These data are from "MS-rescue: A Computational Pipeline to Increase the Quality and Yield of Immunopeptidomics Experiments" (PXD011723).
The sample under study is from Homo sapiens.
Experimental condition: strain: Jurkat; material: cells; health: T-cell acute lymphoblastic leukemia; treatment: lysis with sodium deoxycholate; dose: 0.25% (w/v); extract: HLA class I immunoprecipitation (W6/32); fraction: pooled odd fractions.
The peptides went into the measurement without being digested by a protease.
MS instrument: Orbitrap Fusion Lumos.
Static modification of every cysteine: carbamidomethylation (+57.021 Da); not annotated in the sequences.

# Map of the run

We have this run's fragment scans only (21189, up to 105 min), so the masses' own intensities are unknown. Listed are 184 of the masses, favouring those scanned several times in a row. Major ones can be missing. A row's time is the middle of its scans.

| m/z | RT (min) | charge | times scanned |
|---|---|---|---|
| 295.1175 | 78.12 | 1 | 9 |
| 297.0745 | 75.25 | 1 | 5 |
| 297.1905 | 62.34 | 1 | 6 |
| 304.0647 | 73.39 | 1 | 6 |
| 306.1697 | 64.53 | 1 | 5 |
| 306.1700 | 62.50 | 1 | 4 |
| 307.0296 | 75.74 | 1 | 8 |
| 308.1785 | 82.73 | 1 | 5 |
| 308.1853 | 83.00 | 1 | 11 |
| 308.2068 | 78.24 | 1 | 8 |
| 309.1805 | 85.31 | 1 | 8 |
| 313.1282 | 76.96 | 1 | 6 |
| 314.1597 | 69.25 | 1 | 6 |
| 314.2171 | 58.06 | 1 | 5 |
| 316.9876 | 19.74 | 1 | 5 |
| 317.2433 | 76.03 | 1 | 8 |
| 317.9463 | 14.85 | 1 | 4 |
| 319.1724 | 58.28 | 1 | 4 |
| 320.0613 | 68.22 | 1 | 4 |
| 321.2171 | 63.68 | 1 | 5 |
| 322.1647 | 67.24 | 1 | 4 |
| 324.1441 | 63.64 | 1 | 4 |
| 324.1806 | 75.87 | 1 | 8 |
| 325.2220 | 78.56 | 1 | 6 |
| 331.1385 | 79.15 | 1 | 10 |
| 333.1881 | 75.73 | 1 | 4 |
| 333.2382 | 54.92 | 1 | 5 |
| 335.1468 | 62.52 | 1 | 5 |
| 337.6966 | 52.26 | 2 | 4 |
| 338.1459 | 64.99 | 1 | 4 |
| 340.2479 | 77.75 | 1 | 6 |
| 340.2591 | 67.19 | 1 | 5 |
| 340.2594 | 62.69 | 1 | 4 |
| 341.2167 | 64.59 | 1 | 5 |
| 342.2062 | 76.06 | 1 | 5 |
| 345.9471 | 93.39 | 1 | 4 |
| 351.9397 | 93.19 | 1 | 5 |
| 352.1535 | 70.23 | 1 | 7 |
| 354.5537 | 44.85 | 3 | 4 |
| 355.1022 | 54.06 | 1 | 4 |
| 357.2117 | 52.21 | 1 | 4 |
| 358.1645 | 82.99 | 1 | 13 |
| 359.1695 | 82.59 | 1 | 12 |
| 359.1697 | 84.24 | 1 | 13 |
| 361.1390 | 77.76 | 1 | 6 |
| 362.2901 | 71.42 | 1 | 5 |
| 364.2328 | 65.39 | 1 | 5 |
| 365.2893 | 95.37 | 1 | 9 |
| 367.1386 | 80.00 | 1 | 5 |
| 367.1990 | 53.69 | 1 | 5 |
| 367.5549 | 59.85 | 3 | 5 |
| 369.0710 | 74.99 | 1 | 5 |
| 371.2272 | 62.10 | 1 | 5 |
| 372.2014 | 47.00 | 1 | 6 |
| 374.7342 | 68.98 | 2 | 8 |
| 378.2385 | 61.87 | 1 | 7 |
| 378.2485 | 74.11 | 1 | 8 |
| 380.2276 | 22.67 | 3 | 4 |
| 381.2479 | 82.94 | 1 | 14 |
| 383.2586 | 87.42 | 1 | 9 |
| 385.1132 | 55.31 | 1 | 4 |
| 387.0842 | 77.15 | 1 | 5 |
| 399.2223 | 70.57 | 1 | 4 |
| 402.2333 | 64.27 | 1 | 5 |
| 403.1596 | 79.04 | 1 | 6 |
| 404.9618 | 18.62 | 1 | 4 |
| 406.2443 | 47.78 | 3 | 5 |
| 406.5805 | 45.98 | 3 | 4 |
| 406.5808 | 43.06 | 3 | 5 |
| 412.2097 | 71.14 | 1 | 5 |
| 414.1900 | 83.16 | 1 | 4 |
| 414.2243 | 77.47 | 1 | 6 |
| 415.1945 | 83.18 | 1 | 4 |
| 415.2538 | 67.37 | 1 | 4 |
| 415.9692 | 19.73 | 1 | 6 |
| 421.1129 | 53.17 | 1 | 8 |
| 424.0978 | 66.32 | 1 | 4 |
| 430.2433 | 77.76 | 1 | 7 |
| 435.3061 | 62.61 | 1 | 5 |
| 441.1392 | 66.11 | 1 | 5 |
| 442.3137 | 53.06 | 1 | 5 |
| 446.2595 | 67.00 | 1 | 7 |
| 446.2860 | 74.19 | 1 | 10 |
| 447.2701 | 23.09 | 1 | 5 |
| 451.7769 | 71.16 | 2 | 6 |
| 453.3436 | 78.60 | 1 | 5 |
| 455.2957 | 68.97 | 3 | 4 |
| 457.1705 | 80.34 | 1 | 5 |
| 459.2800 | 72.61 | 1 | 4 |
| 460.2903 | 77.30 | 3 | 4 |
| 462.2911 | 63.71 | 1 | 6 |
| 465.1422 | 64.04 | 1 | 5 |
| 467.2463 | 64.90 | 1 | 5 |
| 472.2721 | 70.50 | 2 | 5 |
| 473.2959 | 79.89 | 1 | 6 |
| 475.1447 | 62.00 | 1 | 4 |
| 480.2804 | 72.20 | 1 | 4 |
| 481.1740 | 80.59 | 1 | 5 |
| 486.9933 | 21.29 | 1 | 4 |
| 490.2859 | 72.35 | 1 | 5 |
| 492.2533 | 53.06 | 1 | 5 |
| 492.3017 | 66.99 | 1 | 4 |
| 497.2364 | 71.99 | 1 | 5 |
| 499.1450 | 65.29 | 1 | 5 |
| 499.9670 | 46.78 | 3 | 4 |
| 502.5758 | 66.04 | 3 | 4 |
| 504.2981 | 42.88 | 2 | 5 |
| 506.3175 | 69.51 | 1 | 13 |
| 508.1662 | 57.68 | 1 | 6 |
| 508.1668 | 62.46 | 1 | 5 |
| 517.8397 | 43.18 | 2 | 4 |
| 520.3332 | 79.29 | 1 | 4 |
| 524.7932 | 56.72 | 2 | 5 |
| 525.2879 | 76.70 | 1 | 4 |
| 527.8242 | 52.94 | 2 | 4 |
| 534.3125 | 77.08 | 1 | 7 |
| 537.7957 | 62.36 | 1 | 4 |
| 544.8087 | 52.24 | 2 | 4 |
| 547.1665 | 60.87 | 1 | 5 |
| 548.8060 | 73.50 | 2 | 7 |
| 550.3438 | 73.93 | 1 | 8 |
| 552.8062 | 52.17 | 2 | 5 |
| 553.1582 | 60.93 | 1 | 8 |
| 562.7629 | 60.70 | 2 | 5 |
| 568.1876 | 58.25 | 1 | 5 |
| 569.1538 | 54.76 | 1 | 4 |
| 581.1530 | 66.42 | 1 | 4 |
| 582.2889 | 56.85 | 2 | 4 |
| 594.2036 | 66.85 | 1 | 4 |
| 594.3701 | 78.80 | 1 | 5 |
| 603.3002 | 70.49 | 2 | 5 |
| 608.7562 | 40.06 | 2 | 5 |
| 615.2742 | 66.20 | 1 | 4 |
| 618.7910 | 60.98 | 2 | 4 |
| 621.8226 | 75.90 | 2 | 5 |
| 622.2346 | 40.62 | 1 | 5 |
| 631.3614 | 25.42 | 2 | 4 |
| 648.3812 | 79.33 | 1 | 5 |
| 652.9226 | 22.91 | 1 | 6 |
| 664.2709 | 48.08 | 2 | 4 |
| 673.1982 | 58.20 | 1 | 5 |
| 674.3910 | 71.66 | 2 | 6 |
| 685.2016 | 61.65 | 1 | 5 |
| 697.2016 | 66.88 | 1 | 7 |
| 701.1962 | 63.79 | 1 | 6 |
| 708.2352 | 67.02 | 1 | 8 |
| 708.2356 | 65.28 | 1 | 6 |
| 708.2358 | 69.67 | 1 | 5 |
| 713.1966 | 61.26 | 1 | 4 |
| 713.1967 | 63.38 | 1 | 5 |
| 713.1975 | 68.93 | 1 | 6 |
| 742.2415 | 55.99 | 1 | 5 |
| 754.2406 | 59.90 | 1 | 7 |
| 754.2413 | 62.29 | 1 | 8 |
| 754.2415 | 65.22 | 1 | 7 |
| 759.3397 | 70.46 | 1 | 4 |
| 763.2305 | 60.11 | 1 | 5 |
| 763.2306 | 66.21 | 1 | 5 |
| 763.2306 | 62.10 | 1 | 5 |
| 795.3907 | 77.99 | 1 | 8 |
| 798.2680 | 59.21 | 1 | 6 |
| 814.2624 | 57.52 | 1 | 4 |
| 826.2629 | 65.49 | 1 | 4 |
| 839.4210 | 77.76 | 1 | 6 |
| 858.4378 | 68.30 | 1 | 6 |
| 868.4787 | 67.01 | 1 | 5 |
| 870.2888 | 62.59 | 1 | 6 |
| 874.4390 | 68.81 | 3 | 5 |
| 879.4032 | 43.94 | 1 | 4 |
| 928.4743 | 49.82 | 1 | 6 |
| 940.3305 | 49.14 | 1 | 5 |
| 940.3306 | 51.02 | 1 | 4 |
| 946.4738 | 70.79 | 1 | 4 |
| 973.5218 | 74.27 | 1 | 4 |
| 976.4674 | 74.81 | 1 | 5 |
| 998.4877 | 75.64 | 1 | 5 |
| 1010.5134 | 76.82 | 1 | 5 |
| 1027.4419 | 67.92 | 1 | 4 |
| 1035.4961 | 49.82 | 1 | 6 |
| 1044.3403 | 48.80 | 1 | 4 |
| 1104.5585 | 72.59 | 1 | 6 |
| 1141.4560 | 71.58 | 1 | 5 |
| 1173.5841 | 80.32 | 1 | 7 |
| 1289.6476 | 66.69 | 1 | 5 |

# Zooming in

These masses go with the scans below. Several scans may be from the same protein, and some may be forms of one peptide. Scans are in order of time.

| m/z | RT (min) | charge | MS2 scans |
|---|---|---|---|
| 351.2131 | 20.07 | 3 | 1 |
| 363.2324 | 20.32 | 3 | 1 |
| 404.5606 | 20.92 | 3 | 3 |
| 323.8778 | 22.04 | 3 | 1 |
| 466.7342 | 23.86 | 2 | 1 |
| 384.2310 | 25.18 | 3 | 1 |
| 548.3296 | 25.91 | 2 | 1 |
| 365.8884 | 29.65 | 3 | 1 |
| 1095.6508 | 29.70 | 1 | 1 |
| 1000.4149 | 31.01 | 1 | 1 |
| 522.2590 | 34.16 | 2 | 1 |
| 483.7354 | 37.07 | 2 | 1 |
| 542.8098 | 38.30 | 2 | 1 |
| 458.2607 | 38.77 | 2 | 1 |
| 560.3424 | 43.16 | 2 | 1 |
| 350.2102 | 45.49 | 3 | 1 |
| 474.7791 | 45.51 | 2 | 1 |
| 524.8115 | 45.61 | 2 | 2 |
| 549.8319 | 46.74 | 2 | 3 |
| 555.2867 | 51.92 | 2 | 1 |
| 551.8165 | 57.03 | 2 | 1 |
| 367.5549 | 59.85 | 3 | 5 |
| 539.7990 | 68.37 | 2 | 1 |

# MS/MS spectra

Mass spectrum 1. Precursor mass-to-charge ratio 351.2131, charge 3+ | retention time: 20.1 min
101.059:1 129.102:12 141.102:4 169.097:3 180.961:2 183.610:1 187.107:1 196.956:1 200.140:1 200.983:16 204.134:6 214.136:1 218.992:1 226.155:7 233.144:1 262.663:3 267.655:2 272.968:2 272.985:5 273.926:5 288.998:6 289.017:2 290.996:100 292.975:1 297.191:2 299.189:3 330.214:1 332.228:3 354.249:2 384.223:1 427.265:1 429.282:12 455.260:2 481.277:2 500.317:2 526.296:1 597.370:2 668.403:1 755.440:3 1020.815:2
Putative peptide: PAKSAPAPKKG - 0.99
Fragment annotation:
ion	m/z
y2	204.134
y3	332.228
y4	429.282
y5	500.317
y6	597.370
y6^2+	299.189
y7	668.403
y8	755.440
b2	169.097
b3	297.191
b4	384.223
b5	455.260
y2-NH3	187.107
b4-H2O^2+	183.610
b6-H2O^2+	267.655
a2	141.102
a5	427.265
internal PKK	354.249

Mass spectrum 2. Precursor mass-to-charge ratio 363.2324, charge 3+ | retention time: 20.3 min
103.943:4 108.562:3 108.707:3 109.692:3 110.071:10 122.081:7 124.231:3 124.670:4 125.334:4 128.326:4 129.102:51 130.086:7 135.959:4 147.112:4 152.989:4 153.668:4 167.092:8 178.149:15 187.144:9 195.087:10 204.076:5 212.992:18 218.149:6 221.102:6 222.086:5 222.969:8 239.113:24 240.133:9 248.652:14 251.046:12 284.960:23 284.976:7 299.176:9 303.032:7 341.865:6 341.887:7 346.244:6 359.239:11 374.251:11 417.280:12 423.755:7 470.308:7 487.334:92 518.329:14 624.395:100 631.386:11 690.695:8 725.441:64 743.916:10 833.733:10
Putative peptide: KLAEKTAKAK - 0.90
Fragment annotation:
ion	m/z
y1	147.112
y2	218.149
y3	346.244
y4	417.280
y5	518.329
y8^2+	423.755
y1-H2O	129.102
y1-NH3	130.086

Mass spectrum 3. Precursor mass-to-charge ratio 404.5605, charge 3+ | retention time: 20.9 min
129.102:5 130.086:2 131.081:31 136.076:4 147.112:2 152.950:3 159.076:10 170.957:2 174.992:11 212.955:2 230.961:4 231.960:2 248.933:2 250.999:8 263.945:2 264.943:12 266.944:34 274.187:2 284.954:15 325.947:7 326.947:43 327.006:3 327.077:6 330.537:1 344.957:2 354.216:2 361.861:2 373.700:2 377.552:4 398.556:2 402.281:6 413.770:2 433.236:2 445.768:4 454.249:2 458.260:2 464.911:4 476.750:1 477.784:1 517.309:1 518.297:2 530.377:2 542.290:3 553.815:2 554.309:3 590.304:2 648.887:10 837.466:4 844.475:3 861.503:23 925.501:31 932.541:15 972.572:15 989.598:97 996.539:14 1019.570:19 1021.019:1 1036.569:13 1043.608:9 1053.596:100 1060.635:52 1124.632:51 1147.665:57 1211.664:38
Putative peptide: SAYRGM[Oxidation]KVRK - 0.99
Fragment annotation:
ion	m/z
y1	147.112
y3	402.281
y4	530.377
y7^2+	445.768
y8	1053.596
y9	1124.632
b2	159.076
y1-H2O	129.102
y1-NH3	130.086
y7-CH4SO^2+	413.770
y8-CH4SO	989.598
y8-NH3	1036.569
y9-CH4SO	1060.635
y9-NH3^2+	554.309
a2	131.081
parent-H2O^3+	398.556
parent	1211.664
imm(Y)	136.076

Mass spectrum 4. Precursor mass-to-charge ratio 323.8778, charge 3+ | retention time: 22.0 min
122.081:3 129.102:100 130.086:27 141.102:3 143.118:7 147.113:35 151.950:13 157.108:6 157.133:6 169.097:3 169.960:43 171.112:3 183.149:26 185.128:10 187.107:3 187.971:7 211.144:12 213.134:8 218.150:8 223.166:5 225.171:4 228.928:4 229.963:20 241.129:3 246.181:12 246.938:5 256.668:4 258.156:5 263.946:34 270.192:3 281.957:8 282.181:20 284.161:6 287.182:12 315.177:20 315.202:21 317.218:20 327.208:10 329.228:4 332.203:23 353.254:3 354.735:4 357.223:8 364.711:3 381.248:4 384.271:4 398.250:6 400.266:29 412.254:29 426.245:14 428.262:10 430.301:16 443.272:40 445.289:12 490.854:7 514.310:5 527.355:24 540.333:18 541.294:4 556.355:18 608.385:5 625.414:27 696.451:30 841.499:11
Putative peptide: RTGKPIAVK - 0.99
Fragment annotation:
ion	m/z
y1	147.113
y2	246.181
y3	317.218
y4	430.301
y5	527.355
b2	258.156
b3	315.177
b4	443.272
b6^2+	327.208
y1-H2O	129.102
y1-NH3	130.086
b2-NH3	241.129
b4-NH3	426.245
b4-H2O^2+	213.134
a3	287.182
internal PIA	282.181
internal PIAV	381.248

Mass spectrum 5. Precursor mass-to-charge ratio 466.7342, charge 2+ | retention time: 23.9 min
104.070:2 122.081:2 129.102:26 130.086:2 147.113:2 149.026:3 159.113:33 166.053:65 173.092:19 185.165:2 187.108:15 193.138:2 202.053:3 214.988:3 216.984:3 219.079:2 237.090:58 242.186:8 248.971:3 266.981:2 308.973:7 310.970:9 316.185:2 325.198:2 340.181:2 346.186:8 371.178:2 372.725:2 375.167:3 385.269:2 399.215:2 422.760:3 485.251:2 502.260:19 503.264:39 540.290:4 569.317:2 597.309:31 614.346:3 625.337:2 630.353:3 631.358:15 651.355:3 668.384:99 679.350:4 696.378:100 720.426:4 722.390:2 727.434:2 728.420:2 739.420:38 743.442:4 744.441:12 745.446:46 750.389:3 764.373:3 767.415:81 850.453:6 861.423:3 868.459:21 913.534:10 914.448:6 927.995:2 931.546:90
Putative peptide: APRTNGVAM[Oxidation] - 0.99
Fragment annotation:
ion	m/z
y1	166.053
y2	237.090
y7	764.373
y8	861.423
b3	325.198
b5	540.290
b6	597.309
b7	696.378
b8	767.415
y2-CH4SO	173.092
y2-H2O	219.079
y4-H2O	375.167
b7-NH3	679.350
b7-NH3^2+	340.181
b8-NH3	750.389
a6	569.317
a7	668.384
a8	739.420
internal PRTNGV	625.337

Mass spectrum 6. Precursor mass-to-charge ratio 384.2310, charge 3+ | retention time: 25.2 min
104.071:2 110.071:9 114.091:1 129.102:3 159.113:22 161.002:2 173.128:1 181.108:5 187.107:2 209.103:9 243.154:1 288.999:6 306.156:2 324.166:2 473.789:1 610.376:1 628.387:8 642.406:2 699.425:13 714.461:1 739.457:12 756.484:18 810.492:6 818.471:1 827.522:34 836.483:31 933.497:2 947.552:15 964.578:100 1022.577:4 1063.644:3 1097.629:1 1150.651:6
Putative peptide: SVHAPSLRRK - 0.90
Fragment annotation:
ion	m/z
y6	756.484
y7	827.522
y8	964.578
y9	1063.644
b2	187.107
b3	324.166
y1-H2O	129.102
y5-NH3	642.406
y6-NH3	739.457
y7-NH3	810.492
y8-NH3	947.552
y8-H2O^2+	473.789
b3-H2O	306.156
a2	159.113
internal HA-CO	181.108
internal HA	209.103
internal PSLRR	610.376
imm(H)	110.071

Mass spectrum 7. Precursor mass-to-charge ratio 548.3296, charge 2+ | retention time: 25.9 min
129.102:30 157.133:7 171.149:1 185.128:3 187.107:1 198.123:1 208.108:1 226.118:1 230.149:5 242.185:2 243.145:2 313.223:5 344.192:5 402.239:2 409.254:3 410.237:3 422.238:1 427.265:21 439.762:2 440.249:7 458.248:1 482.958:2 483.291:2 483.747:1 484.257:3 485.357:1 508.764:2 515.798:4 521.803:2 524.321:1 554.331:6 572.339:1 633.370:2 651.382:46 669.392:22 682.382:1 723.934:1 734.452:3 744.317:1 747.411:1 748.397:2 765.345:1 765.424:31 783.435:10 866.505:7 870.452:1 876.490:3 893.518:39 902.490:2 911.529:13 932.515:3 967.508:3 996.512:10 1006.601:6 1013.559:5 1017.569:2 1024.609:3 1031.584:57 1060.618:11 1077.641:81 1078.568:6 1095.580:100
Putative peptide: ALKNPPINTK - 0.99
Fragment annotation:
ion	m/z
y5	572.339
y6	669.392
y7	783.435
y8	911.529
y9	1024.609
b2	185.128
b3	313.223
b4	427.265
b5	524.321
b7	734.452
y1-H2O	129.102
y2-H2O	230.149
y3-H2O	344.192
y5-H2O	554.331
y6-H2O	651.382
y7-H2O	765.424
y8-H2O	893.518
y9-H2O	1006.601
b4-H2O	409.254
b4-NH3	410.237
b9-NH3	932.515
a2	157.133
internal NPPI	422.238

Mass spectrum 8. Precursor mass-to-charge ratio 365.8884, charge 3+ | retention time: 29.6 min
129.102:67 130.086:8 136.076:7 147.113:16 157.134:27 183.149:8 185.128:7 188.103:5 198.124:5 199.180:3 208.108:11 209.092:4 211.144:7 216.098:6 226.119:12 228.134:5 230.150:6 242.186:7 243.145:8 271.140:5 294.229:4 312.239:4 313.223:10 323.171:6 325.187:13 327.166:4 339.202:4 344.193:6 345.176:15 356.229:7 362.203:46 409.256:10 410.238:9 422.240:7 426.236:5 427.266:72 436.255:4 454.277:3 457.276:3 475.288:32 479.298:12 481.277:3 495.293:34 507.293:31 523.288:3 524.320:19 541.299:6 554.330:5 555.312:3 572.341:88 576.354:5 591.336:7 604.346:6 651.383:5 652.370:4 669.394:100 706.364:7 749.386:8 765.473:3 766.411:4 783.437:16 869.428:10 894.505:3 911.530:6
The same neutral mass as scan 7, in a different charge state, but 4 min later. Recurring here: that scan's b2, b3, b4, b5, y5, y6, y7 and y8.
Putative peptide: ALKNPPINTK - 0.99
Fragment annotation:
ion	m/z
y1	147.113
y3	362.203
y4	475.288
y5	572.341
y6	669.394
y7	783.437
y8	911.530
b2	185.128
b3	313.223
b4	427.266
b5	524.320
y1-H2O	129.102
y1-NH3	130.086
y2-H2O	230.150
y3-H2O	344.193
y3-NH3	345.176
y4-H2O	457.276
y5-H2O	554.330
y5-NH3	555.312
y6-H2O	651.383
y6-NH3	652.370
y7-NH3	766.411
y8-NH3	894.505
b4-H2O	409.256
b4-NH3	410.238
b5-NH3	507.293
b6-NH3	604.346
a2	157.134
internal PI-CO	183.149
internal NT-CO	188.103
internal PI	211.144
internal NT	216.098
internal IN	228.134
internal LK	242.186
internal KN	243.145
internal PIN	325.187
internal LKN	356.229
internal NPPI	422.240
internal PINT	426.236
internal PPINT	523.288

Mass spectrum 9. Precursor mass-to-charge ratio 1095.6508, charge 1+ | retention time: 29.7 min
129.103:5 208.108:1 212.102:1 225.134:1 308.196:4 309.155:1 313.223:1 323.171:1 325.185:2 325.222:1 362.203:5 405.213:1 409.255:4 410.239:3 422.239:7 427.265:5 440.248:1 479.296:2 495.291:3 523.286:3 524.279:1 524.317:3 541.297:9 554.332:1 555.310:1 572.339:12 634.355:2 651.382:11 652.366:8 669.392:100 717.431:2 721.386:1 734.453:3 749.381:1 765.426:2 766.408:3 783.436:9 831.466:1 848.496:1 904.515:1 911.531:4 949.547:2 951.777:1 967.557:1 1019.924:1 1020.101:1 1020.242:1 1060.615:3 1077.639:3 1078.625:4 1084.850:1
Same neutral mass as scan 8, at another charge and at about the same time. The peaks in common include scan 8's b3, b4, b5, y3, y5, y6, y7 and y8.
Putative peptide: ALKNPPINTK - 0.99
Fragment annotation:
ion	m/z
y3	362.203
y5	572.339
y6	669.392
y7	783.436
y8	911.531
b3	313.223
b4	427.265
b5	524.317
b7	734.453
b8	848.496
b9	949.547
y1-H2O	129.103
y5-H2O	554.332
y5-NH3	555.310
y6-H2O	651.382
y6-NH3	652.366
y7-H2O	765.426
y7-NH3	766.408
b7-NH3	717.431
b8-NH3	831.466
parent-H2O	1077.639
parent-NH3	1078.625
internal NP	212.102
internal PPI	308.196
internal NPP	309.155
internal PIN	325.185
internal NPPI	422.239
internal PPINT	523.286

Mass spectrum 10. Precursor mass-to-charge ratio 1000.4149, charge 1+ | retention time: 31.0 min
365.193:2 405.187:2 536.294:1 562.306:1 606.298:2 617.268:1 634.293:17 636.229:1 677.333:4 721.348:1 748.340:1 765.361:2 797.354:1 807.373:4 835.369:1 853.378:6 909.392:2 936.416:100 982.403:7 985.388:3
Putative peptide: [Gln->pyro-Glu]-QPRGPDNSM[Oxidation] - 0.99
Fragment annotation:
ion	m/z
y6	636.229
b3	365.193
b6	634.293
b7	748.340
b8	835.369
b4-NH3	405.187
b6-NH3	617.268
a6	606.298
a8	807.373
parent-CH4SO	936.416
parent-H2O	982.403

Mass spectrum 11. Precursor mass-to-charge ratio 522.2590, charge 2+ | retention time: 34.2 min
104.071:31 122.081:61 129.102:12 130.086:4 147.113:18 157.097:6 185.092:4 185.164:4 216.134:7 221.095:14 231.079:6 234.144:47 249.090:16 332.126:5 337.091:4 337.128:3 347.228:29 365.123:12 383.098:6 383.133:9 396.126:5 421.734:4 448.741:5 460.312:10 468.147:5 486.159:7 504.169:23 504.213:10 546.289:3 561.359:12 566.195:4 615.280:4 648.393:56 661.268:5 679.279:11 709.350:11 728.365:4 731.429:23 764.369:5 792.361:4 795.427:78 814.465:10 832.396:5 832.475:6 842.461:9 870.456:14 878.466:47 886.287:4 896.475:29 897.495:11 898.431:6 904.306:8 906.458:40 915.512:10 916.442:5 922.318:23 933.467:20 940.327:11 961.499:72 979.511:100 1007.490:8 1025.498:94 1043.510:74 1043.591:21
Putative peptide: no peptide assigned

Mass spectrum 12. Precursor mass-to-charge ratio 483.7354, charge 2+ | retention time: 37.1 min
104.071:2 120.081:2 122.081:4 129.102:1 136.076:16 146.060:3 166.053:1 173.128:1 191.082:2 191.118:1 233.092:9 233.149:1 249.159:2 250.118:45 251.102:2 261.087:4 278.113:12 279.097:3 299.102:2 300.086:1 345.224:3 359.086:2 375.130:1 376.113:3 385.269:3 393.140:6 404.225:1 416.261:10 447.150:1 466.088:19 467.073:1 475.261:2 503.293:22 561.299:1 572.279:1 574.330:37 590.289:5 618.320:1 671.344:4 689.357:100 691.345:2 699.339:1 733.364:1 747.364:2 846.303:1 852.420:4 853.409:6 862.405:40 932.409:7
Putative peptide: NYDASAARV - 0.99
Fragment annotation:
ion	m/z
y3	345.224
y4	416.261
y5	503.293
y6	574.330
y7	689.357
y8	852.420
b2	278.113
b3	393.140
y7-H2O	671.344
b2-NH3	261.087
b3-H2O	375.130
b3-NH3	376.113
b4-NH3	447.150
a2	250.118
internal YD-CO	251.102
internal YD	279.097
imm(Y)	136.076

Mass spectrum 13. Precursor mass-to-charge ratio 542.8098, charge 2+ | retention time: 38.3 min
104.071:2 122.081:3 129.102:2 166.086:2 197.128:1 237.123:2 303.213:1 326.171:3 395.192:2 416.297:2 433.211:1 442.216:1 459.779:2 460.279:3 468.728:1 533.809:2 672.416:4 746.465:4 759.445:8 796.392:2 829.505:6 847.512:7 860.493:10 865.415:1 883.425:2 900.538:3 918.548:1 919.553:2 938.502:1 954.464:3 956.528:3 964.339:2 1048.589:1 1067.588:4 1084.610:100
Putative peptide: [Gln->pyro-Glu]-QITSQQLRK - 0.99
Fragment annotation:
ion	m/z
y2	303.213
y3	416.297
y5	672.416
y6	759.445
y7	860.493
b3	326.171
b8	938.502
y1-H2O	129.102
b4-H2O	395.192
a2	197.128
parent	1084.610

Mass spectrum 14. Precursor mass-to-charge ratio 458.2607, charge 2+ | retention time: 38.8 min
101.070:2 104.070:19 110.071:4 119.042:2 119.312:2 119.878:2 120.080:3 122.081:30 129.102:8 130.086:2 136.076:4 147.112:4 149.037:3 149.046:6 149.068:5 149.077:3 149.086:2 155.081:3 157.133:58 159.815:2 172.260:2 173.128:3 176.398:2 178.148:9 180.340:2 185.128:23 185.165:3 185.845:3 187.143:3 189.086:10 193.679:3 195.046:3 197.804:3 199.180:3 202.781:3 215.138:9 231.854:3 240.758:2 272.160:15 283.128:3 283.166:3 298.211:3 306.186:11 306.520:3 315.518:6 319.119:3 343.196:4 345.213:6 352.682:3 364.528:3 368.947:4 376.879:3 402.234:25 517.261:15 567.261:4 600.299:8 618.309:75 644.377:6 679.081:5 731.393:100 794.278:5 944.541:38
Putative peptide: ALITDGPTK - 0.99
Fragment annotation:
ion	m/z
y1	147.112
y3	345.213
y4	402.234
y5	517.261
y6	618.309
y7	731.393
b2	185.128
b3	298.211
y1-H2O	129.102
y1-NH3	130.086
y6-H2O	600.299
a2	157.133
internal GP	155.081
internal IT-CO	187.143
internal IT	215.138

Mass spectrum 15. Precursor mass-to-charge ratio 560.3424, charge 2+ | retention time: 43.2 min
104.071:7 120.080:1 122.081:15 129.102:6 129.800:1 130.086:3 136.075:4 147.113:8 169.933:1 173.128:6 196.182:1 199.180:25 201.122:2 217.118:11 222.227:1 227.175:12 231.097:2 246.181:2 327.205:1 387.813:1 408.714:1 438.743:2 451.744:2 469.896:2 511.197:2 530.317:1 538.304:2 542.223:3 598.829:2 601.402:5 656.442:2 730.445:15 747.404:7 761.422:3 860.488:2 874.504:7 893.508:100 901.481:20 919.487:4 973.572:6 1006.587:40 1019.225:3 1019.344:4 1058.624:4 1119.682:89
Putative peptide: LLYEKNLVK - 0.99
Fragment annotation:
ion	m/z
y1	147.113
y2	246.181
y5	601.402
y6	730.445
y7	893.508
y8	1006.587
b2	227.175
b6	761.422
b7	874.504
b8	973.572
y1-H2O	129.102
y1-NH3	130.086
y7-NH3^2+	438.743
a2	199.180
parent	1119.682
internal NLV	327.205
imm(Y)	136.075

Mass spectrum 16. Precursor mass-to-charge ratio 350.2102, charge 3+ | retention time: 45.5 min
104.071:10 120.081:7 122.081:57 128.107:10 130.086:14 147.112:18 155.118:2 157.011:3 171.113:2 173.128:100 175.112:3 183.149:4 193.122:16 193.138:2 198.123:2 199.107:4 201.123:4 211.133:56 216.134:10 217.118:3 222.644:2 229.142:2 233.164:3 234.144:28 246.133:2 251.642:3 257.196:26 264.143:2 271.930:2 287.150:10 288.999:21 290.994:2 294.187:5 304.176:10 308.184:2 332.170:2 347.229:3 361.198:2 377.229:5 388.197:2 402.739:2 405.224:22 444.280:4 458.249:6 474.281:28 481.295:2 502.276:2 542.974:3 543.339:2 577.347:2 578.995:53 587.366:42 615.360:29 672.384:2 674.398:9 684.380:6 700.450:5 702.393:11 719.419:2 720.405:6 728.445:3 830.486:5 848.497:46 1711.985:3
Putative peptide: SIFRTPISK - 0.99
Fragment annotation:
ion	m/z
y1	147.112
y2	234.144
y3	347.229
y4	444.280
y4^2+	222.644
y7	848.497
y8^2+	481.295
b2	201.123
b6	702.393
y1-NH3	130.086
y2-H2O	216.134
y2-NH3	217.118
y7-H2O	830.486
b6-H2O	684.380
a2	173.128
a6	674.398
internal FRT	405.224
internal FRTP	502.276
imm(F)	120.081

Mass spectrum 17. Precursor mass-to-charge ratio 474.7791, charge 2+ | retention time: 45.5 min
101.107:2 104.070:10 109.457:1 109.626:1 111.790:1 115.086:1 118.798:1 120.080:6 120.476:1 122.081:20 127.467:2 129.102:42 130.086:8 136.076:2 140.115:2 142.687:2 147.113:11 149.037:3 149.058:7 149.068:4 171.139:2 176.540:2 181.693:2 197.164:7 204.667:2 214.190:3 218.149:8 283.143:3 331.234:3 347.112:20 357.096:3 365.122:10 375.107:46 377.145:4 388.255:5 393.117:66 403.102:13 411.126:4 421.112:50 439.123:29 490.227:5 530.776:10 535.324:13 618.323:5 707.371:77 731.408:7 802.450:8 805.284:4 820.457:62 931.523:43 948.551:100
Putative peptide: KIGDFGLAK - 0.99
Fragment annotation:
ion	m/z
y1	147.113
y2	218.149
y3	331.234
y4	388.255
y5	535.324
y7	707.371
y8	820.457
b6	618.323
b7	731.408
b8	802.450
y1-H2O	129.102
y1-NH3	130.086
a1	101.107
a2	214.190
parent	948.551
internal GDFG	377.145
imm(F)	120.080

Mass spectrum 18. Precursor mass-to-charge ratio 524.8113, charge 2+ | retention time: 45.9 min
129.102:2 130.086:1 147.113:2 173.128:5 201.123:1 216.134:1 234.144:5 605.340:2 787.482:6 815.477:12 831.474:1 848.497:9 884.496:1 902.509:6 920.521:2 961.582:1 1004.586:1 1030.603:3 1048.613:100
The same neutral mass as scan 16, at another charge and at about the same time. Shared peaks include scan 16's b2, y1, y2 and y7.
Putative peptide: SIFRTPISK - 0.99
Fragment annotation:
ion	m/z
y1	147.113
y2	234.144
y7	848.497
y8	961.582
b2	201.123
b5	605.340
b7	815.477
b8	902.509
y1-H2O	129.102
y1-NH3	130.086
y2-H2O	216.134
y7-NH3	831.474
b8-H2O	884.496
a2	173.128
a7	787.482
parent	1048.613

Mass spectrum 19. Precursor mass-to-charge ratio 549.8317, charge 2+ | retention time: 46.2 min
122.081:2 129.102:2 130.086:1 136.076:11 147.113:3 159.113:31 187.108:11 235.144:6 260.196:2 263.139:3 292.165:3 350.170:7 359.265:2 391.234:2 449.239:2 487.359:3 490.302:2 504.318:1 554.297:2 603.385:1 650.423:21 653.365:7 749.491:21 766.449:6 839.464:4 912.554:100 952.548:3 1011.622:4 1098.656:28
Putative peptide: SVYVYKVLK - 0.99
Fragment annotation:
ion	m/z
y1	147.113
y2	260.196
y3	359.265
y4	487.359
y5	650.423
y6	749.491
y7	912.554
y8	1011.622
b2	187.108
b3	350.170
b4	449.239
b7	839.464
b8	952.548
y1-H2O	129.102
y1-NH3	130.086
a2	159.113
parent	1098.656
internal VY-CO	235.144
internal VY	263.139
internal YK	292.165
internal VYK	391.234
internal VYKV	490.302
internal YKVL	504.318
internal YVYK	554.297
imm(Y)	136.076

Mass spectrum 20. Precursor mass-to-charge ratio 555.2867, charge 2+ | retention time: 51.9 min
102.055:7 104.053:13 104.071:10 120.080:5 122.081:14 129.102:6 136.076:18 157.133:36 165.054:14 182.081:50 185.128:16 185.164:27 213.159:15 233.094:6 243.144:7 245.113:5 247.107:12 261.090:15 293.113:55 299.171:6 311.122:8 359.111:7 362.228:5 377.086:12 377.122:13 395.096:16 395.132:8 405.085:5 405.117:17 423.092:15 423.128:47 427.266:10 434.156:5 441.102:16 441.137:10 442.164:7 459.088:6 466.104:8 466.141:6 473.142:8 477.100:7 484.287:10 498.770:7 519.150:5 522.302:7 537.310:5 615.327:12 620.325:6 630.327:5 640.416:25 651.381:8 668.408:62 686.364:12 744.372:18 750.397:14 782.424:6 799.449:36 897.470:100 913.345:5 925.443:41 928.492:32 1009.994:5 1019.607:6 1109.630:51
Putative peptide: ALNKQIMEY - 0.99
Fragment annotation:
ion	m/z
y1	182.081
y2	311.122
y3	442.164
y7	925.443
b2	185.128
b3	299.171
b4	427.266
b6	668.408
b7	799.449
b8	928.492
y2-H2O	293.113
b5-H2O	537.310
b6-NH3	651.381
b7-NH3	782.424
a2	157.133
a6	640.416
internal LNKQ	484.287
imm(E)	102.055
imm(M)	104.053
imm(Y)	136.076

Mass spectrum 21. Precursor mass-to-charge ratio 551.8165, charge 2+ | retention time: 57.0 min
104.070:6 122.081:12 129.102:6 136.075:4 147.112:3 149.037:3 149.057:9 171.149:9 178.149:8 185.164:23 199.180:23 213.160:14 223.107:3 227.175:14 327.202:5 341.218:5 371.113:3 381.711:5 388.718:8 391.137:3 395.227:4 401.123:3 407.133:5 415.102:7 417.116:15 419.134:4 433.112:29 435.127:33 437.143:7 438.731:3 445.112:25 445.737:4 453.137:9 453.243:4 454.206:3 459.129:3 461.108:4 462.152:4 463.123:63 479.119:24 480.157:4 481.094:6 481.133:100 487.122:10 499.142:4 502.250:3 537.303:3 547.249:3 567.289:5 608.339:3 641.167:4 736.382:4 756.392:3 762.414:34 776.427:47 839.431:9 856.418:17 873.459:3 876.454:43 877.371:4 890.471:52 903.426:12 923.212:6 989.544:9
Putative peptide: LVNPANVTFK - 0.99
Fragment annotation:
ion	m/z
y1	147.112
y3	395.227
y5	608.339
y7	776.427
y7^2+	388.718
y8	890.471
y8^2+	445.737
y9	989.544
b2	213.160
b3	327.202
y1-H2O	129.102
a2	185.164

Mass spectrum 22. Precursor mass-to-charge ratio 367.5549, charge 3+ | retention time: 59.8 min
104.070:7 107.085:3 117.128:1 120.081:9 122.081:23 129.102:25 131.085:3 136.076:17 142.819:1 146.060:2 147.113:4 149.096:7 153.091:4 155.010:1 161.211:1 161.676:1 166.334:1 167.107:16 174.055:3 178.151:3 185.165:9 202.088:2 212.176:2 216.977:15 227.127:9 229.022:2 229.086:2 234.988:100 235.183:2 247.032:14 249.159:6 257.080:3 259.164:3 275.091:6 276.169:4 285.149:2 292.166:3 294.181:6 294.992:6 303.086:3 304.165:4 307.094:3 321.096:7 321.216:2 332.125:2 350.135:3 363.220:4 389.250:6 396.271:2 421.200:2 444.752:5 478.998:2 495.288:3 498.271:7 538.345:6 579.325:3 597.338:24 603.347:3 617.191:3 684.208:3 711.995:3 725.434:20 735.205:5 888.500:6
Putative peptide: VLYKVGFFK - 0.99
Fragment annotation:
ion	m/z
y1	147.113
y2	294.181
y4	498.271
y5	597.338
y6	725.434
y6^2+	363.220
y7	888.500
y7^2+	444.752
y1-H2O	129.102
y2-H2O	276.169
a2	185.165
internal VGF	304.165
imm(F)	120.081
imm(Y)	136.076

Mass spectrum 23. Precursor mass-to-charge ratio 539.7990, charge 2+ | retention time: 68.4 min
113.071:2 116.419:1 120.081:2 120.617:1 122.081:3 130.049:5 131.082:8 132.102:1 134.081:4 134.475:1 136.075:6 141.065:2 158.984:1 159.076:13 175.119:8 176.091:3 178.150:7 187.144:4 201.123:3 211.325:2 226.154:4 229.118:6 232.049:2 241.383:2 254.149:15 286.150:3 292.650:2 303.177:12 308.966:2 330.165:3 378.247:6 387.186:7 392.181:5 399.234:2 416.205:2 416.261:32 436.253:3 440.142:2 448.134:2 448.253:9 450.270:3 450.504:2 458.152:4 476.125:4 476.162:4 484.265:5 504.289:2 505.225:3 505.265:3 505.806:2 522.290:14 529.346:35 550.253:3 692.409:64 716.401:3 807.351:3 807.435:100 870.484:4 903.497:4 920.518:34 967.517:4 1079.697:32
Putative peptide: GTLDYILQR - 0.99
Fragment annotation:
ion	m/z
y1	175.119
y2	303.177
y3	416.261
y4	529.346
y5	692.409
y6	807.435
y7	920.518
b2	159.076
b4	387.186
b5	550.253
y2-NH3	286.150
y3-NH3	399.234
y7-NH3	903.497
b2-H2O	141.065
b3-H2O	254.149
a2	131.082
internal LD-CO	201.123
internal LD	229.118
internal TLD	330.165
internal LDY	392.181
internal LDYI	505.265
imm(Y)	136.075

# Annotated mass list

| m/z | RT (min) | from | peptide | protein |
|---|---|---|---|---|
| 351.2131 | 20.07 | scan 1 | PAKSAPAPKKG | H2BC4 (or a close relative) |
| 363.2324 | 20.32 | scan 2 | KLAEKTAKAK | GABRB3 |
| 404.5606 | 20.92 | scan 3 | SAYRGM[Oxidation]KVRK | ASPM |
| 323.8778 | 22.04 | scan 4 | RTGKPIAVK | CSDE1 |
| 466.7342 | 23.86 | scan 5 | APRTNGVAM[Oxidation] | FAM168A |
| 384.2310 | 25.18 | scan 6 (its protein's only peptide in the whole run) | SVHAPSLRRK | AURKB (rests on one peptide) |
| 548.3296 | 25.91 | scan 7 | ALKNPPINTK | ARPC5 |
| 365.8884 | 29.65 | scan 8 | ALKNPPINTK | ARPC5 |
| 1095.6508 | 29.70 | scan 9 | ALKNPPINTK | ARPC5 |
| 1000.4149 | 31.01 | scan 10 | [Gln->pyro-Glu]-QPRGPDNSM[Oxidation] | CSDE1 |
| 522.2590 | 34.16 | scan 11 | not assigned | - |
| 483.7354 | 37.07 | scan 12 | NYDASAARV | GABRB3 (or a close relative) |
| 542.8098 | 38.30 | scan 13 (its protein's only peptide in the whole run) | [Gln->pyro-Glu]-QITSQQLRK | POLK (rests on one peptide) |
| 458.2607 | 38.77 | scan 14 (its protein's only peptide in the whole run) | ALITDGPTK | AMPD3 (rests on one peptide) |
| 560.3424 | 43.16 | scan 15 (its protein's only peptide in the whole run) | LLYEKNLVK | ST6GAL1 (rests on one peptide) |
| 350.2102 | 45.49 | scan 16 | SIFRTPISK | ASPM |
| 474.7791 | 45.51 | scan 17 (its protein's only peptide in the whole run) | KIGDFGLAK | TYK2 (rests on one peptide) |
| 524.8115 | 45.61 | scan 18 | SIFRTPISK | ASPM |
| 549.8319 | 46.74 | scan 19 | SVYVYKVLK | H2BC4 (or a close relative) |
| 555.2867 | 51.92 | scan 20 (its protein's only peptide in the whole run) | ALNKQIMEY | RBFA (rests on one peptide) |
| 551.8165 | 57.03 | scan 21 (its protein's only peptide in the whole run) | LVNPANVTFK | LYPLA1 (rests on one peptide) |
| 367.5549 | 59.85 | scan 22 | VLYKVGFFK | ITGAL (or a close relative) |
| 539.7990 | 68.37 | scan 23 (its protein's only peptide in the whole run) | GTLDYILQR | FTO (rests on one peptide) |

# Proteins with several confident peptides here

- Scans 1 and 19: 2 peptides of Histone H2B type 1-C/E/F/G/I (H2BC4, P62807). These scans cover residues 4-14 and 39-47 of its 126 residues. Each could also come from a close relative.
- Scans 2 and 12: 2 peptides of Gamma-aminobutyric acid receptor subunit beta-3 (GABRB3, P28472). These scans cover residues 268-276 and 341-350 of its 473 residues. 1 of the peptides could also come from a close relative.
- Scans 3, 16 and 18: 2 peptides of Abnormal spindle-like microcephaly-associated protein (ASPM, Q8IZT6). These scans cover residues 643-651 and 2029-2038 of its 3477 residues.
- Scans 4 and 10: 2 peptides of Cold shock domain-containing protein E1 (CSDE1, O75534). These scans cover residues 78-86 and 775-783 of its 798 residues.